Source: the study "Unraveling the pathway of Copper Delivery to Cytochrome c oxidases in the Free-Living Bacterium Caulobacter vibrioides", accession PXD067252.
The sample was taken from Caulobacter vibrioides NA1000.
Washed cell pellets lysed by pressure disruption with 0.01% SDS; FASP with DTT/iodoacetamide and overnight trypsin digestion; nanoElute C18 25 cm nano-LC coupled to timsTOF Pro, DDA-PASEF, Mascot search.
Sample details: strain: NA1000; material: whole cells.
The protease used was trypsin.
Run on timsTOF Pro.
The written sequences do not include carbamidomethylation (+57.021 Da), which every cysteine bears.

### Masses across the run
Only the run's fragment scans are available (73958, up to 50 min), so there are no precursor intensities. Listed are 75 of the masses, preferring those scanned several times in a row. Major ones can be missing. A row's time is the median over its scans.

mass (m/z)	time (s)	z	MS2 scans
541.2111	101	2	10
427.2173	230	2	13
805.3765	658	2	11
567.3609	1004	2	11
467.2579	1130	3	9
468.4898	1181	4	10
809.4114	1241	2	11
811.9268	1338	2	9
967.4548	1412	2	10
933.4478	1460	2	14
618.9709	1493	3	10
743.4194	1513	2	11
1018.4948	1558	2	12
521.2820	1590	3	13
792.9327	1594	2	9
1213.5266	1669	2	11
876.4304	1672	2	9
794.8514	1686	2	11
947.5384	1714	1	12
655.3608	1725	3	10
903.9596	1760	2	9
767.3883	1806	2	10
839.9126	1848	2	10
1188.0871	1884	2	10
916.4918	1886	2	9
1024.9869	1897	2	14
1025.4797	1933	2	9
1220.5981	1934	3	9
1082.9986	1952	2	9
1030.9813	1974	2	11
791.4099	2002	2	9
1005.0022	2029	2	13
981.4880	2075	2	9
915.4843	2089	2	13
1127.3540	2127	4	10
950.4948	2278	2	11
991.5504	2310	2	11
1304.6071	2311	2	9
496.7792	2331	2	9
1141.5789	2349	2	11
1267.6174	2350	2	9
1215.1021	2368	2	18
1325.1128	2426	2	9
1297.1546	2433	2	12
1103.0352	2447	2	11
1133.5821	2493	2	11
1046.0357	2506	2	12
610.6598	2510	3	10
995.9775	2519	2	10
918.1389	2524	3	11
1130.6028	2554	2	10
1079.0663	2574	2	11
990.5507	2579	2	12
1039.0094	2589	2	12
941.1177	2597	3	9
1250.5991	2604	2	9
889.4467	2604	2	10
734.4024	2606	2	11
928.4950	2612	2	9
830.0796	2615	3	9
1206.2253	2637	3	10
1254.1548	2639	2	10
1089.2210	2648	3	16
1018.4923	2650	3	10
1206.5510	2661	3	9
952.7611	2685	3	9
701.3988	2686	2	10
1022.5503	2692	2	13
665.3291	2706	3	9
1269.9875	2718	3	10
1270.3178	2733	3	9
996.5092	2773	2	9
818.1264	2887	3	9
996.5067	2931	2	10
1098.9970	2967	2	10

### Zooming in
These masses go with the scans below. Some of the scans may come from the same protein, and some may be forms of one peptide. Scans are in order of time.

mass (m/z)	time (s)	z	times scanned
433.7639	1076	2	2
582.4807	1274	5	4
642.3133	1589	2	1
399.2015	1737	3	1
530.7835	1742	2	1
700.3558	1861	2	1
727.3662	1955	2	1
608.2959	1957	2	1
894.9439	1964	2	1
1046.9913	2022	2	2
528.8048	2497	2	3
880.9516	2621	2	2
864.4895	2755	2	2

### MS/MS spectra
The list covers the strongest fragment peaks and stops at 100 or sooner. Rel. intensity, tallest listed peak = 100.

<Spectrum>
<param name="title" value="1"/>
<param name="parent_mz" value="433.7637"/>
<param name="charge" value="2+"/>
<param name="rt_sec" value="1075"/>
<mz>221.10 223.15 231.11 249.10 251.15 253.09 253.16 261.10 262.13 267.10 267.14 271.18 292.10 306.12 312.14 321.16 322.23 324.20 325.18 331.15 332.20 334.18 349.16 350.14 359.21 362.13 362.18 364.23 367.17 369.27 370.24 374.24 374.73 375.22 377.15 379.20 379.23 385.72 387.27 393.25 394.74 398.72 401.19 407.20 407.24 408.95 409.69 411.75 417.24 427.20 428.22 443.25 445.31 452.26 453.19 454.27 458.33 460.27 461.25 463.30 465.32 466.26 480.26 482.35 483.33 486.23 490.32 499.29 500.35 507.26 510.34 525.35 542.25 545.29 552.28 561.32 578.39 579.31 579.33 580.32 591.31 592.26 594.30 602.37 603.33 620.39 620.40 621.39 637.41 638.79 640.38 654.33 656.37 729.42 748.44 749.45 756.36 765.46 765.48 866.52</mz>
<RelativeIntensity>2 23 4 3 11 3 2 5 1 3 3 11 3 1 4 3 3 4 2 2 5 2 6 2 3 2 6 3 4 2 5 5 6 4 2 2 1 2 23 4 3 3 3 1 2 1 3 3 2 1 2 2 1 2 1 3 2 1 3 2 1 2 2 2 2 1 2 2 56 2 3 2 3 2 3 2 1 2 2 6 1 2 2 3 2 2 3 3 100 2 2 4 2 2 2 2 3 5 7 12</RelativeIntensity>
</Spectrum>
Best hit: TQHIVLR, probability 0.99
Source protein: 2'-5' RNA ligase family protein (CCNA_01713, A0A0H3C8S8)
Peak annotations:
int. HI-CO: 223.15
int. HI: 251.15
y2-NH3: 271.18
b3-H2O: 349.16
b3: 367.17
y3-NH3: 370.24
y6-NH3²⁺: 374.73
y3: 387.27
int. HIVL: 463.30
b4: 480.26
y4-H2O: 482.35
y4-NH3: 483.33
y4: 500.35
b5-H2O: 561.32
b5: 579.33
y5-NH3: 620.39
y5: 637.41
y6-NH3: 748.44
y6: 765.46
prec: 866.52

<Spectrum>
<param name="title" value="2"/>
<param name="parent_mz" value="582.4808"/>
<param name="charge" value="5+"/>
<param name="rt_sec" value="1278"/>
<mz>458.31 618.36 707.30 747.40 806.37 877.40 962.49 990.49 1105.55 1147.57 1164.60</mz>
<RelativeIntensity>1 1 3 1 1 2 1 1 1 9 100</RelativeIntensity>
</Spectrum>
Best hit: SMNNVGRPTRPEAANDAAN[Deamidated]GHETLTGAR, probability 0.30 or SMNNVGRPTRPEAAN[Deamidated]DAANGHETLTGAR, probability 0.05 or SMN[Deamidated]NVGRPTRPEAANDAANGHETLTGAR, probability 0.05 or SMNN[Deamidated]VGRPTRPEAANDAANGHETLTGAR, probability 0.05 or another sequence or form, probability 0.55
Source protein: Probable glycine dehydrogenase (decarboxylating) subunit 2 (gcvPB, A0A0H3CCC5), if the peptide is right
Peak annotations for the first candidate:
y6: 618.36
y7: 747.40

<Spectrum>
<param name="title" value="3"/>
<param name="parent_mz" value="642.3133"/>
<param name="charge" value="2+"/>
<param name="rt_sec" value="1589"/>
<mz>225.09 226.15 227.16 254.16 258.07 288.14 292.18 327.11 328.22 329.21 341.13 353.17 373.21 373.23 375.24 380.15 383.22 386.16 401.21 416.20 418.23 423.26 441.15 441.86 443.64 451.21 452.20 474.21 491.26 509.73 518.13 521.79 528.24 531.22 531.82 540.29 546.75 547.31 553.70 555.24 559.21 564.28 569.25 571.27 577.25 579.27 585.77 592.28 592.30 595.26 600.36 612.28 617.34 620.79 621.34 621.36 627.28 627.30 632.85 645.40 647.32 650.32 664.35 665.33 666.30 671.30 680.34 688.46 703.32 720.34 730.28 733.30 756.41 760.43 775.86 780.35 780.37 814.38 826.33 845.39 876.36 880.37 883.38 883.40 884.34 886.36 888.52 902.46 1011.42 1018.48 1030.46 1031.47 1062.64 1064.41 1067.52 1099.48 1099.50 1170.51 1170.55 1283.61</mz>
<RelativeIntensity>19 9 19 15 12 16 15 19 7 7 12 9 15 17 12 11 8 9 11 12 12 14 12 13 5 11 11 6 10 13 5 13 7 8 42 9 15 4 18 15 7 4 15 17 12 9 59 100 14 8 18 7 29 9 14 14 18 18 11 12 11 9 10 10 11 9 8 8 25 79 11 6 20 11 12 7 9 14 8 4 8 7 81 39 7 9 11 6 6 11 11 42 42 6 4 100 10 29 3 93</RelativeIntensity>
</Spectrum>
Best hit: IAS[Dehydrated]FYQSCTPK, probability 0.90
Source protein: 1-acyl-sn-glycerol-3-phosphate acyltransferase (CCNA_01977, A0A0H3C8N9)
Peak annotations:
a3: 226.15
int. AS[Dehydrated]F: 288.14
b4: 401.21
b5: 564.28
y10-NH3²⁺: 577.25
y10²⁺: 585.77
y5: 592.28
y6-NH3: 703.32
y6: 720.34
y7: 883.40
y8: 1030.46
y9: 1099.48
y10: 1170.51
prec: 1283.61

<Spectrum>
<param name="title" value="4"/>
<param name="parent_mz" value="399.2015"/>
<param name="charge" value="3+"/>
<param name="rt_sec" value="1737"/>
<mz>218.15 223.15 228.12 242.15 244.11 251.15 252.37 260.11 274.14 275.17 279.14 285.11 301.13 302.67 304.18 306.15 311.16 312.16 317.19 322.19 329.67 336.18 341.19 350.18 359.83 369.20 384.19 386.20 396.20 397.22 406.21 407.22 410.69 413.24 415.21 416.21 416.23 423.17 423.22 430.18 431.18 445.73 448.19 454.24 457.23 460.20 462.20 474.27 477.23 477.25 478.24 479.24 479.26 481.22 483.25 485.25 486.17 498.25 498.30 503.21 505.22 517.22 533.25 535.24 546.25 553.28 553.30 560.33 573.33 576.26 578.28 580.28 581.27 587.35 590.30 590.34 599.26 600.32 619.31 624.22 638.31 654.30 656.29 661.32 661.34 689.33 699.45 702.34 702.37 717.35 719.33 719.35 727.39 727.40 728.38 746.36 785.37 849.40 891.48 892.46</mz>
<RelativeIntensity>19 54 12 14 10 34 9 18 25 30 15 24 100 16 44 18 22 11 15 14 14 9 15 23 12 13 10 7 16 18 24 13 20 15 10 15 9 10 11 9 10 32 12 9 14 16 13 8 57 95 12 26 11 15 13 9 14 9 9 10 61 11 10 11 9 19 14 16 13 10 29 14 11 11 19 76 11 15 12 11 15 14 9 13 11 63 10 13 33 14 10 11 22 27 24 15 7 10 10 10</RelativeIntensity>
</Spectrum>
Best hit: TGFYHIAMGAK, probability 0.99
Source protein: 1-acyl-sn-glycerol-3-phosphate acyltransferase (CCNA_01977, A0A0H3C8N9)
Peak annotations:
y2: 218.15
y3: 275.17
b3: 306.15
y4: 406.21
y8²⁺: 445.73
y5: 477.25
y6: 590.34
b6: 719.35
y7: 727.40

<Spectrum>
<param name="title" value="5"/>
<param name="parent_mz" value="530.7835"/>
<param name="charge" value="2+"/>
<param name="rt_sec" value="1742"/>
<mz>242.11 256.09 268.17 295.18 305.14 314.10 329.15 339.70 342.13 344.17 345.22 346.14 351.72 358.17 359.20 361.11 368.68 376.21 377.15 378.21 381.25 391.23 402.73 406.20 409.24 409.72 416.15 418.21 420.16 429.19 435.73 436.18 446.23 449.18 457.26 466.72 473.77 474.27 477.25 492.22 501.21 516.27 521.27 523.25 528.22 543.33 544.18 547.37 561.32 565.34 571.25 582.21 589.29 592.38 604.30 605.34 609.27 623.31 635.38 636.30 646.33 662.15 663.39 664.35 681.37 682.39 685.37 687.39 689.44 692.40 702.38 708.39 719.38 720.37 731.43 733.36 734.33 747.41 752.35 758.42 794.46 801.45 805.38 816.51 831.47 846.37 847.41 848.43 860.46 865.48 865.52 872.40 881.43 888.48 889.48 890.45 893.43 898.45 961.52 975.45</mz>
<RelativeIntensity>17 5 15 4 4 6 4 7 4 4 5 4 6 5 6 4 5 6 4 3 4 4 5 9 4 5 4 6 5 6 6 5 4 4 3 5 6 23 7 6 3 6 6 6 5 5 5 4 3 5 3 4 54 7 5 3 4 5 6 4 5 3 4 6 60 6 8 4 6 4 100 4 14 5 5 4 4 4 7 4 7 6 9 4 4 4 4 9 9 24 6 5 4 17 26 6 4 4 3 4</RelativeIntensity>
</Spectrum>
Best hit: ATSVLDVAER, probability 0.99
Source protein: Two-component response regulator (CCNA_00297, A0A0H3C5L0)
Peak annotations:
b3-H2O: 242.11
y3-NH3: 358.17
b4: 359.20
y4: 474.27
y5: 589.29
y6: 702.38
y7: 801.45
y8: 888.48

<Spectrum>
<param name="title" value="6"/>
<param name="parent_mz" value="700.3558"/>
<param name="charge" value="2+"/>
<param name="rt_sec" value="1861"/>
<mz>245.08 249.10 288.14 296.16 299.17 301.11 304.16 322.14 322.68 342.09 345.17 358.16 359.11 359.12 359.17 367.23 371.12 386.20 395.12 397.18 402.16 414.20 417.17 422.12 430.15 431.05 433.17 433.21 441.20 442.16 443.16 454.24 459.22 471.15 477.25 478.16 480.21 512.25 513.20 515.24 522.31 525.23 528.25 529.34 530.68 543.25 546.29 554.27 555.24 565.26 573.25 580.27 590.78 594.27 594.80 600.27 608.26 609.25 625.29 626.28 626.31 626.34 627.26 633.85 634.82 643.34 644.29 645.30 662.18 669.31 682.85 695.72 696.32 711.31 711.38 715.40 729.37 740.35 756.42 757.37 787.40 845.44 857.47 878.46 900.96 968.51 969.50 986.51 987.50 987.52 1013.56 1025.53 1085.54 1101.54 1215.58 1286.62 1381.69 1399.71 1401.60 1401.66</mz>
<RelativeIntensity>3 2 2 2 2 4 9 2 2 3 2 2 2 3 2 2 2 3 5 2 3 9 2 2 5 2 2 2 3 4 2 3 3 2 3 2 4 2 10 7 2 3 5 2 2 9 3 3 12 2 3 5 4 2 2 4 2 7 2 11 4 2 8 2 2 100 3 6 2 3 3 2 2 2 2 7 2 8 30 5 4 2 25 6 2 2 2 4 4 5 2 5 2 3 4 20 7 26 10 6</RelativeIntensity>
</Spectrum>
Best hit: IANDETLPLEER, probability 0.99
Source protein: Small ribosomal subunit protein uS14 (rpsN, Q9A8U0)
Peak annotations:
int. DE: 245.08
b3: 299.17
y2: 304.16
int. NDE: 359.12
b4-NH3: 397.18
b4: 414.20
int. ANDE: 430.15
y3: 433.21
b5-H2O: 525.23
b5: 543.25
y4: 546.29
b6-H2O: 626.28
y5-NH3: 626.31
b6-NH3: 627.26
y11-H2O²⁺: 634.82
y5: 643.34
b6: 644.29
a7: 729.37
b7-NH3: 740.35
y6: 756.42
b7: 757.37
y7: 857.47
y8-H2O: 968.51
y8-NH3: 969.50
y8: 986.51
y9: 1101.54
y10: 1215.58
y11: 1286.62
prec: 1399.71

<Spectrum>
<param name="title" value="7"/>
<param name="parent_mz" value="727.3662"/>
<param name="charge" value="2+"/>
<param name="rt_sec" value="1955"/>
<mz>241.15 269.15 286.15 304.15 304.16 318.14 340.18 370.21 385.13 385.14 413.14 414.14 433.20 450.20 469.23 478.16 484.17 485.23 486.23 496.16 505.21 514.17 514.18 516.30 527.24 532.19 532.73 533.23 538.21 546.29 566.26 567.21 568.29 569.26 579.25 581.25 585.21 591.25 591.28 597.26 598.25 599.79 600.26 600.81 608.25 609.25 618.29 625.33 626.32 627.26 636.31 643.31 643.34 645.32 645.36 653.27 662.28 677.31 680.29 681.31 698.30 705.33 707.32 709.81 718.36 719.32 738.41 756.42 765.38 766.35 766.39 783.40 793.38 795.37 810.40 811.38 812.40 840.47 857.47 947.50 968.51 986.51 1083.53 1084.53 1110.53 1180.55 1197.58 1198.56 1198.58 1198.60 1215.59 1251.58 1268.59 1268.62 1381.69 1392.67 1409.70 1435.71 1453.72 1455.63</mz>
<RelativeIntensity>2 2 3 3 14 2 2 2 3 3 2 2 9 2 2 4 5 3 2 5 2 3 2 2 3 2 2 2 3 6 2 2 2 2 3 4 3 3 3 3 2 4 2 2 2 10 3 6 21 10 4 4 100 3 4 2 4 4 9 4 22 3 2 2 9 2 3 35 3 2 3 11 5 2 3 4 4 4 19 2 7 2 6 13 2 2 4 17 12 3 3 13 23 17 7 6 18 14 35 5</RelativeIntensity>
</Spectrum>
Best hit: not identified

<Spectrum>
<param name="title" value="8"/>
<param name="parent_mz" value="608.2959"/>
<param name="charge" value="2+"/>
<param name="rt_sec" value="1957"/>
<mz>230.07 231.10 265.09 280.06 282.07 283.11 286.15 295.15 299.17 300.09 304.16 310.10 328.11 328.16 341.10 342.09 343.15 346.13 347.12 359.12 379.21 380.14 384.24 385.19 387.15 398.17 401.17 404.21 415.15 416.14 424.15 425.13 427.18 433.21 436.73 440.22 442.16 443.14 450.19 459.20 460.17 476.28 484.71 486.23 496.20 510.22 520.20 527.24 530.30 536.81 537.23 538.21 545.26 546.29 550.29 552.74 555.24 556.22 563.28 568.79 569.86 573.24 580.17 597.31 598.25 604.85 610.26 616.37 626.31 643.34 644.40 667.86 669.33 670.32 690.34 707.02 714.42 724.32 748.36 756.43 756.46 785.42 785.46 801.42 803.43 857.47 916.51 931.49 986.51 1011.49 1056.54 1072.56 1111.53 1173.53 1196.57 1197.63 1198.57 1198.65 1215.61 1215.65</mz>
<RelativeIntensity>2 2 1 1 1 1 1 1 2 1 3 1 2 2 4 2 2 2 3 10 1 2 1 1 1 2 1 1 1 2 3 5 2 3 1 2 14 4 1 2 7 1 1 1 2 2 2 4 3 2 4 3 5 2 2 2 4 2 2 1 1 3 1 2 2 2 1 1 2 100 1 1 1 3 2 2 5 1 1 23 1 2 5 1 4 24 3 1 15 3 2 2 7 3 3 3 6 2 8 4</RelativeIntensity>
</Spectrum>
Against scan 6, this peptide measures about 184.12 Da lighter. The peaks in common include that scan's y2, y3, y4, y5, y6, y7 and y8. Shifted by that mass: scan 6's b5 to 359.12 (b3 here), b6 to 460.17 (b4 here), b7 to 573.24 (b5 here).
Best hit: NDETLPLEER, probability 0.99
Source protein: Small ribosomal subunit protein uS14 (rpsN, Q9A8U0)
Peak annotations:
y2-H2O: 286.15
y2: 304.16
int. DET-H2O: 328.11
b3-H2O: 341.10
b3-NH3: 342.09
int. DET: 346.13
b3: 359.12
y3: 433.21
b4-H2O: 442.16
b4-NH3: 443.14
b4: 460.17
y4: 546.29
b5-H2O: 555.24
b5-NH3: 556.22
b5: 573.24
y5-NH3: 626.31
y5: 643.34
y6: 756.43
y7: 857.47
y8: 986.51

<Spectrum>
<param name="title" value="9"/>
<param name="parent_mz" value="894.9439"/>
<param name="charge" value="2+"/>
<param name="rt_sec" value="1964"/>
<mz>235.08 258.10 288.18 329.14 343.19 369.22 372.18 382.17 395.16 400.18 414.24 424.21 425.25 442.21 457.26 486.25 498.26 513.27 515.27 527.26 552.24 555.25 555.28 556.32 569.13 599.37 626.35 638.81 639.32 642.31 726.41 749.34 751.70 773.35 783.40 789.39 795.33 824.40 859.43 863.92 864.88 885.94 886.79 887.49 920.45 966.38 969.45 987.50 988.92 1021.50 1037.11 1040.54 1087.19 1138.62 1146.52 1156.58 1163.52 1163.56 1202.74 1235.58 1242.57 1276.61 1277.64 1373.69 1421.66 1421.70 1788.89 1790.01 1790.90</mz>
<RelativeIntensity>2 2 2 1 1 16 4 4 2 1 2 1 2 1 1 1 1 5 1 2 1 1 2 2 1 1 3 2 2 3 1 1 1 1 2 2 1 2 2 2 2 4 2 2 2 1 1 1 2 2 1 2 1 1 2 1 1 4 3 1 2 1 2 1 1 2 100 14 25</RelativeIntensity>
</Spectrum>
Best hit: AAADAILENHLDGEPPR, probability 0.99
Source protein: ATP-dependent helicase (CCNA_02121, A0A0H3C9U7)
Peak annotations:
y3: 369.22
a5: 372.18
b5-H2O: 382.17
b5: 400.18
y4: 498.26
b6: 513.27
y5: 555.28
b7: 626.35
y11²⁺: 638.81
y11²⁺ M+1: 639.32
y7: 783.40
y16²⁺: 859.43
prec-H2O²⁺: 885.94
y8: 920.45
y10-NH3: 1146.52
y10: 1163.56
y11: 1276.61

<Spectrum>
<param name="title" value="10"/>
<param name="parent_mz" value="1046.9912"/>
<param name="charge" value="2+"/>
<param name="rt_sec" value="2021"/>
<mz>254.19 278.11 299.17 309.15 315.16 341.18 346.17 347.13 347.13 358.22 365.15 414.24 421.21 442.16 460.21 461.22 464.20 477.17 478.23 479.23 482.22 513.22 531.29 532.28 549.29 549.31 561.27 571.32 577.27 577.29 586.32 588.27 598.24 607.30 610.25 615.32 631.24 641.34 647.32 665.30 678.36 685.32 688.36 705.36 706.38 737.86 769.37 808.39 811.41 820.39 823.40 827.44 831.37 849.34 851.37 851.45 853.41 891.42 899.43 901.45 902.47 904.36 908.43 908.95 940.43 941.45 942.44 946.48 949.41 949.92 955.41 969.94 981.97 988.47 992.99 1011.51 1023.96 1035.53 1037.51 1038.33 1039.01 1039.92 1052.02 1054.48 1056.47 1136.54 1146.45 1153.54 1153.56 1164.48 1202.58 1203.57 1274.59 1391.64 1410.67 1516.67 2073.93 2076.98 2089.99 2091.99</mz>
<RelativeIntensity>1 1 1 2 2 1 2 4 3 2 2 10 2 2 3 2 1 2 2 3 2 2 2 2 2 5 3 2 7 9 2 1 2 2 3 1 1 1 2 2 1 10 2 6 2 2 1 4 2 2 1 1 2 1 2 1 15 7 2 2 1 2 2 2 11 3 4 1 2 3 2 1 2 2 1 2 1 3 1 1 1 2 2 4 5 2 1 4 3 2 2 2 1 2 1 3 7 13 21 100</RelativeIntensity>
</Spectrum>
Best hit: YNSLVGADAYVSPAPNDDPK, probability 0.99
Source protein: ATP-dependent helicase (CCNA_02121, A0A0H3C9U7)
Peak annotations:
b2: 278.11
int. NSL: 315.16
y3-H2O: 341.18
b3-H2O: 347.13
b3: 365.15
int. NSLV: 414.24
int. AYVS: 421.21
b4: 478.23
b5: 577.29
y5: 588.27
int. PAPNDD: 610.25
y6: 685.32
b7: 705.36
y16²⁺: 808.39
b8: 820.39
y8: 853.41
b9: 891.42
y18-H2O²⁺: 899.43
y18²⁺: 908.43
y9: 940.43
b10: 1054.48
b11-NH3: 1136.54
b11: 1153.56
y11: 1202.58
b14-NH3: 1391.64
y15: 1516.67

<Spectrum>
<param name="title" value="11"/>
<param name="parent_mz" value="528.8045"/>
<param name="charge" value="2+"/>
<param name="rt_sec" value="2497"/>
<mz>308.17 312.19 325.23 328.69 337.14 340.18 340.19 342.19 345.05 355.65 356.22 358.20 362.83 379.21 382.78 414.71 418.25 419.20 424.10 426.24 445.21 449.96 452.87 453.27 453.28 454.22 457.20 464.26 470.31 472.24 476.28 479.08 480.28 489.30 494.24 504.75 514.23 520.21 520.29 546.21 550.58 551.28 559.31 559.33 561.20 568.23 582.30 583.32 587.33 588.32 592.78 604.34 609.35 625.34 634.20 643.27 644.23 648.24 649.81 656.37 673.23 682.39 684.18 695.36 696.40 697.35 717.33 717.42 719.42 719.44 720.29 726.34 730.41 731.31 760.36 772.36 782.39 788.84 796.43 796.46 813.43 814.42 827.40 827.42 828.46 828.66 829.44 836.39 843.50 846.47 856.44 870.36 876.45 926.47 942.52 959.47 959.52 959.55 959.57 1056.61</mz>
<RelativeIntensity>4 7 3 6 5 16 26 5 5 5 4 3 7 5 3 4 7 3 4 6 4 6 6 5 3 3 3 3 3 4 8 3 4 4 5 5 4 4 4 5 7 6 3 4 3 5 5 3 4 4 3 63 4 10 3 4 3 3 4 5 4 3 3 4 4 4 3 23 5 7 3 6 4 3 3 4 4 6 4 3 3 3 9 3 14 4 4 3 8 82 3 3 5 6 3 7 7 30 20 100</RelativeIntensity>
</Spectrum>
Best hit: PLEIQTLSR, probability 0.99
Source protein: Competence/damage-inducible protein CinA (CCNA_01811, A0A0H3C959)
Peak annotations:
a3: 312.19
b3: 340.18
int. LEI: 356.22
y3-NH3: 358.20
b4: 453.27
int. EIQT: 472.24
y4: 476.28
y8²⁺: 480.28
prec-NH3²⁺: 520.29
y5: 604.34
b6: 682.39
y6: 717.42
y7-H2O: 828.46
y7-NH3: 829.44
y7: 846.47
y8-NH3: 942.52
y8: 959.55
prec: 1056.61

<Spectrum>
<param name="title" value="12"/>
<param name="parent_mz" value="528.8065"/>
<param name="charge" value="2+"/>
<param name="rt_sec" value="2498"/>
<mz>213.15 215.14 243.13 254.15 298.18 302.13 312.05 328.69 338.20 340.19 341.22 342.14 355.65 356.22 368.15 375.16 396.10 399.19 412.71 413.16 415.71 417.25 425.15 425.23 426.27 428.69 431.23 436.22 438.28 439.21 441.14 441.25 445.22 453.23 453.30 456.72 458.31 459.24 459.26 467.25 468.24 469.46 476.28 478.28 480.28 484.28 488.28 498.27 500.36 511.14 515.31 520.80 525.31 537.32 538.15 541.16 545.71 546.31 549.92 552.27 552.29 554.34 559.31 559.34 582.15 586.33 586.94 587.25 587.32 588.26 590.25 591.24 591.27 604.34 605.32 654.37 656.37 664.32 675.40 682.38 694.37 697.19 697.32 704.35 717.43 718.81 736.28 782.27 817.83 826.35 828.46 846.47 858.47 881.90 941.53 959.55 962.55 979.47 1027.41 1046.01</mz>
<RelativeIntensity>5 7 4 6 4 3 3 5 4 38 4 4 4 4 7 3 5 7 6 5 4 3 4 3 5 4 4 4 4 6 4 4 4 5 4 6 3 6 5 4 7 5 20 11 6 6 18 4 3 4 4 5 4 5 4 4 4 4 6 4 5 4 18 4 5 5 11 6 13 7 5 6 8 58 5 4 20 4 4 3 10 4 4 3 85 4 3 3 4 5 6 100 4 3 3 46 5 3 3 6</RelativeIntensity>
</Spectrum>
The same precursor as scan 11 and at about the same time. The peaks in common include that scan's b3, b6, y4, y5, y6, y7, y8 and y8²⁺.
Best hit: PLEIQTLSR, probability 0.99
Source protein: Competence/damage-inducible protein CinA (CCNA_01811, A0A0H3C959)
Peak annotations:
int. LE: 243.13
b3: 340.19
y4-NH3: 459.26
y4: 476.28
y8²⁺: 480.28
y5-H2O: 586.33
y5-NH3: 587.32
y5: 604.34
b6: 682.38
y6: 717.43
y7-H2O: 828.46
y7: 846.47
y8-H2O: 941.53
y8: 959.55

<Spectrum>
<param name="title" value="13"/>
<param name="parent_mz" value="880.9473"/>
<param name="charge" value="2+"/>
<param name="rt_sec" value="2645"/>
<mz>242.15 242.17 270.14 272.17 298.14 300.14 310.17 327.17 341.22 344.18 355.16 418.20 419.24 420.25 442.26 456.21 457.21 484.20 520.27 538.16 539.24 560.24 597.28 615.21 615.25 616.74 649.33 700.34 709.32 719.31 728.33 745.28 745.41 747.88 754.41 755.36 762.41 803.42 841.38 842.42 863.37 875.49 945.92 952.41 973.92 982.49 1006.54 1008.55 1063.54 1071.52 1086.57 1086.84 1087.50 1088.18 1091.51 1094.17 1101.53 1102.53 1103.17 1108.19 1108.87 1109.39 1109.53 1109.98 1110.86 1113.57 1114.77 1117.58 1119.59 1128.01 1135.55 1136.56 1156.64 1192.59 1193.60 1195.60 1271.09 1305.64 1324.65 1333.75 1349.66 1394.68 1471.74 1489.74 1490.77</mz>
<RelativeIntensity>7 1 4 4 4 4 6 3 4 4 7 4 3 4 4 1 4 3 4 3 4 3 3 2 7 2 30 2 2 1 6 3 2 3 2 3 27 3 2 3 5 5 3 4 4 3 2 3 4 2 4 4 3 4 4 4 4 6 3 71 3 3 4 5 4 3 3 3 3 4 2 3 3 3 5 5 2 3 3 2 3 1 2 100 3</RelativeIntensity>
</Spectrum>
Best hit: SAIPAEGEMLLETFPR, probability 0.90
Source protein: ATP-dependent helicase (CCNA_02121, A0A0H3C9U7)
Peak annotations:
y2: 272.17
int. PAE: 298.14
int. LET: 344.18
int. PAEG: 355.16
y3: 419.24
int. PAEGE: 484.20
int. PAEGEM: 615.25
y5: 649.33
b8: 755.36
y6: 762.41
y7: 875.49
y8: 1006.54
y9-H2O: 1117.58
y10: 1192.59
b13-H2O: 1324.65
b14: 1489.74

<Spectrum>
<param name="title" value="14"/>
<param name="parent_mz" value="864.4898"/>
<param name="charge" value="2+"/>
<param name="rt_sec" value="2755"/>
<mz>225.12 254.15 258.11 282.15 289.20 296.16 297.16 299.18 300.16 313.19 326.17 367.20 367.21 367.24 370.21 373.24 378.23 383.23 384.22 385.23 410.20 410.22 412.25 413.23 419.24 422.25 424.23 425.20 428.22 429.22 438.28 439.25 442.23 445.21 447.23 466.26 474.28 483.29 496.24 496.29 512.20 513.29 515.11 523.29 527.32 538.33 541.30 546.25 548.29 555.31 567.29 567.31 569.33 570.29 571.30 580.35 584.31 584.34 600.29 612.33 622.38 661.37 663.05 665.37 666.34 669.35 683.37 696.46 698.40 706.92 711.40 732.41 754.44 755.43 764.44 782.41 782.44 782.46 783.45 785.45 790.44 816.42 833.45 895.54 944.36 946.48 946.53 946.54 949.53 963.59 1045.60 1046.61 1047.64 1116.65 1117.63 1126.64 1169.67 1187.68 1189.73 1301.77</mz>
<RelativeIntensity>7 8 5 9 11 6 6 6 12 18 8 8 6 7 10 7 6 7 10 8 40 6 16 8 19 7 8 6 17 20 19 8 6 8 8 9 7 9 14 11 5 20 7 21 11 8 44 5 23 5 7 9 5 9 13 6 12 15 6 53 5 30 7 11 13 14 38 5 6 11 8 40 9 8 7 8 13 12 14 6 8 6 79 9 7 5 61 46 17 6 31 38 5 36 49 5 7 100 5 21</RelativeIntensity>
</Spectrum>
Best hit: EAVQLAAVLTALEMLR, probability 0.99
Source protein: Competence/damage-inducible protein CinA (CCNA_01811, A0A0H3C959)
Peak annotations:
b3-H2O: 282.15
b3: 300.16
int. QLA: 313.19
b4-H2O: 410.20
int. AVQL: 412.25
y3: 419.24
b4: 428.22
int. ALEM: 445.21
b5-H2O: 523.29
b5: 541.30
y4: 548.29
a6: 584.34
b6: 612.33
y5: 661.37
b7-H2O: 665.37
b7-NH3: 666.34
b7: 683.37
y6: 732.41
a8: 754.44
y14-H2O²⁺: 755.43
y14²⁺: 764.44
b8: 782.44
y7-NH3: 816.42
y7: 833.45
b9: 895.54
y8: 946.54
y9: 1045.60
y9 M+1: 1046.61
y10: 1116.65
y11-H2O: 1169.67
y11: 1187.68

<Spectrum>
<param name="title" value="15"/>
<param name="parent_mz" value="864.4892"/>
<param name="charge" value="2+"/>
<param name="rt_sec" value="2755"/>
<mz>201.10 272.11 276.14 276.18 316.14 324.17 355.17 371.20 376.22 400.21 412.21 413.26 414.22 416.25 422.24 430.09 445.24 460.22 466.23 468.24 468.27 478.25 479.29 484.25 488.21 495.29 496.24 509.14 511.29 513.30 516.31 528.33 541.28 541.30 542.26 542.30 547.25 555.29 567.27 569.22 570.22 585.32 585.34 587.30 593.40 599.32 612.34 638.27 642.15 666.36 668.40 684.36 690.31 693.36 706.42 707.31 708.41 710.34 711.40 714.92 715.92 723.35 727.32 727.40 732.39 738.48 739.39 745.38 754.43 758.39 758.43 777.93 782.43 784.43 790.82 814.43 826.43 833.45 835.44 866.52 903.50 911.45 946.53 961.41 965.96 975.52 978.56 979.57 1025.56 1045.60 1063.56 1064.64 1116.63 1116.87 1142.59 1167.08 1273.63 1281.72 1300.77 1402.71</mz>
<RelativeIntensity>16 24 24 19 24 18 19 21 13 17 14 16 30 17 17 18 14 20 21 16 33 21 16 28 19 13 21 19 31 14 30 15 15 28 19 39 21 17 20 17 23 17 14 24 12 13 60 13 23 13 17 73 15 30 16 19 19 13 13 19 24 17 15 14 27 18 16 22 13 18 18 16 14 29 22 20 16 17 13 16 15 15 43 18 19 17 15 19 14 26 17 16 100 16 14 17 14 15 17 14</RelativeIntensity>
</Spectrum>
Same precursor as scan 14 and at about the same time. Shared peaks include that scan's b5, b6, b8, y7, y8, y9 and y10.
Best hit: EAVQLAAVLTALEMLR, probability 0.90
Source protein: Competence/damage-inducible protein CinA (CCNA_01811, A0A0H3C959)
Peak annotations:
b5: 541.30
y11-H2O²⁺: 585.34
b6: 612.34
b7-NH3: 666.36
y13²⁺: 714.92
b8: 782.43
y7: 833.45
y8: 946.53
b10-H2O: 978.56
b10-H2O M+1: 979.57
y9: 1045.60
y10: 1116.63
y12: 1300.77

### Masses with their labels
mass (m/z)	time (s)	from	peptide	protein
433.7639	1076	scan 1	TQHIVLR	2'-5' RNA ligase family protein (A0A0H3C8S8)
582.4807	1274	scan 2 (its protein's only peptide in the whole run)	SMNNVGRPTRPEAANDAAN[Deamidated]GHETLTGAR (only a guess)	gcvPB, if the peptide is right (rests on one peptide)
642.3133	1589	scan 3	IAS[Dehydrated]FYQSCTPK	1-acyl-sn-glycerol-3-phosphate acyltransferase (A0A0H3C8N9)
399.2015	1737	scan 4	TGFYHIAMGAK	1-acyl-sn-glycerol-3-phosphate acyltransferase (A0A0H3C8N9)
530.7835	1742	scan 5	ATSVLDVAER	Two-component response regulator (A0A0H3C5L0)
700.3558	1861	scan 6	IANDETLPLEER	rpsN
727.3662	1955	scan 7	not assigned	-
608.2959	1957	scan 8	NDETLPLEER	rpsN
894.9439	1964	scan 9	AAADAILENHLDGEPPR	ATP-dependent helicase (A0A0H3C9U7)
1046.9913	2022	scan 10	YNSLVGADAYVSPAPNDDPK	ATP-dependent helicase (A0A0H3C9U7)
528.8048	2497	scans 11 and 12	PLEIQTLSR	Competence/damage-inducible protein CinA (A0A0H3C959)
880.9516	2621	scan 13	SAIPAEGEMLLETFPR	ATP-dependent helicase (A0A0H3C9U7)
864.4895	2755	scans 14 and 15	EAVQLAAVLTALEMLR	Competence/damage-inducible protein CinA (A0A0H3C959)

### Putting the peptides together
- Scans 3 and 4: 2 peptides of 1-acyl-sn-glycerol-3-phosphate acyltransferase (CCNA_01977, A0A0H3C8N9). These scans cover residues 125-135 and 169-179 of its 196 residues.
- Scans 6 and 8: 2 peptides of Small ribosomal subunit protein uS14 (rpsN, Q9A8U0). These scans cover residues 30-41 of its 101 residues.
- Scans 9, 10 and 13: 3 peptides of ATP-dependent helicase (CCNA_02121, A0A0H3C9U7). These scans cover residues 417-433, 573-592 and 639-654 of its 859 residues.
- Scans 11, 12, 14 and 15: 2 peptides of Competence/damage-inducible protein CinA (CCNA_01811, A0A0H3C959). These scans cover residues 3-11 and 144-159 of its 163 residues.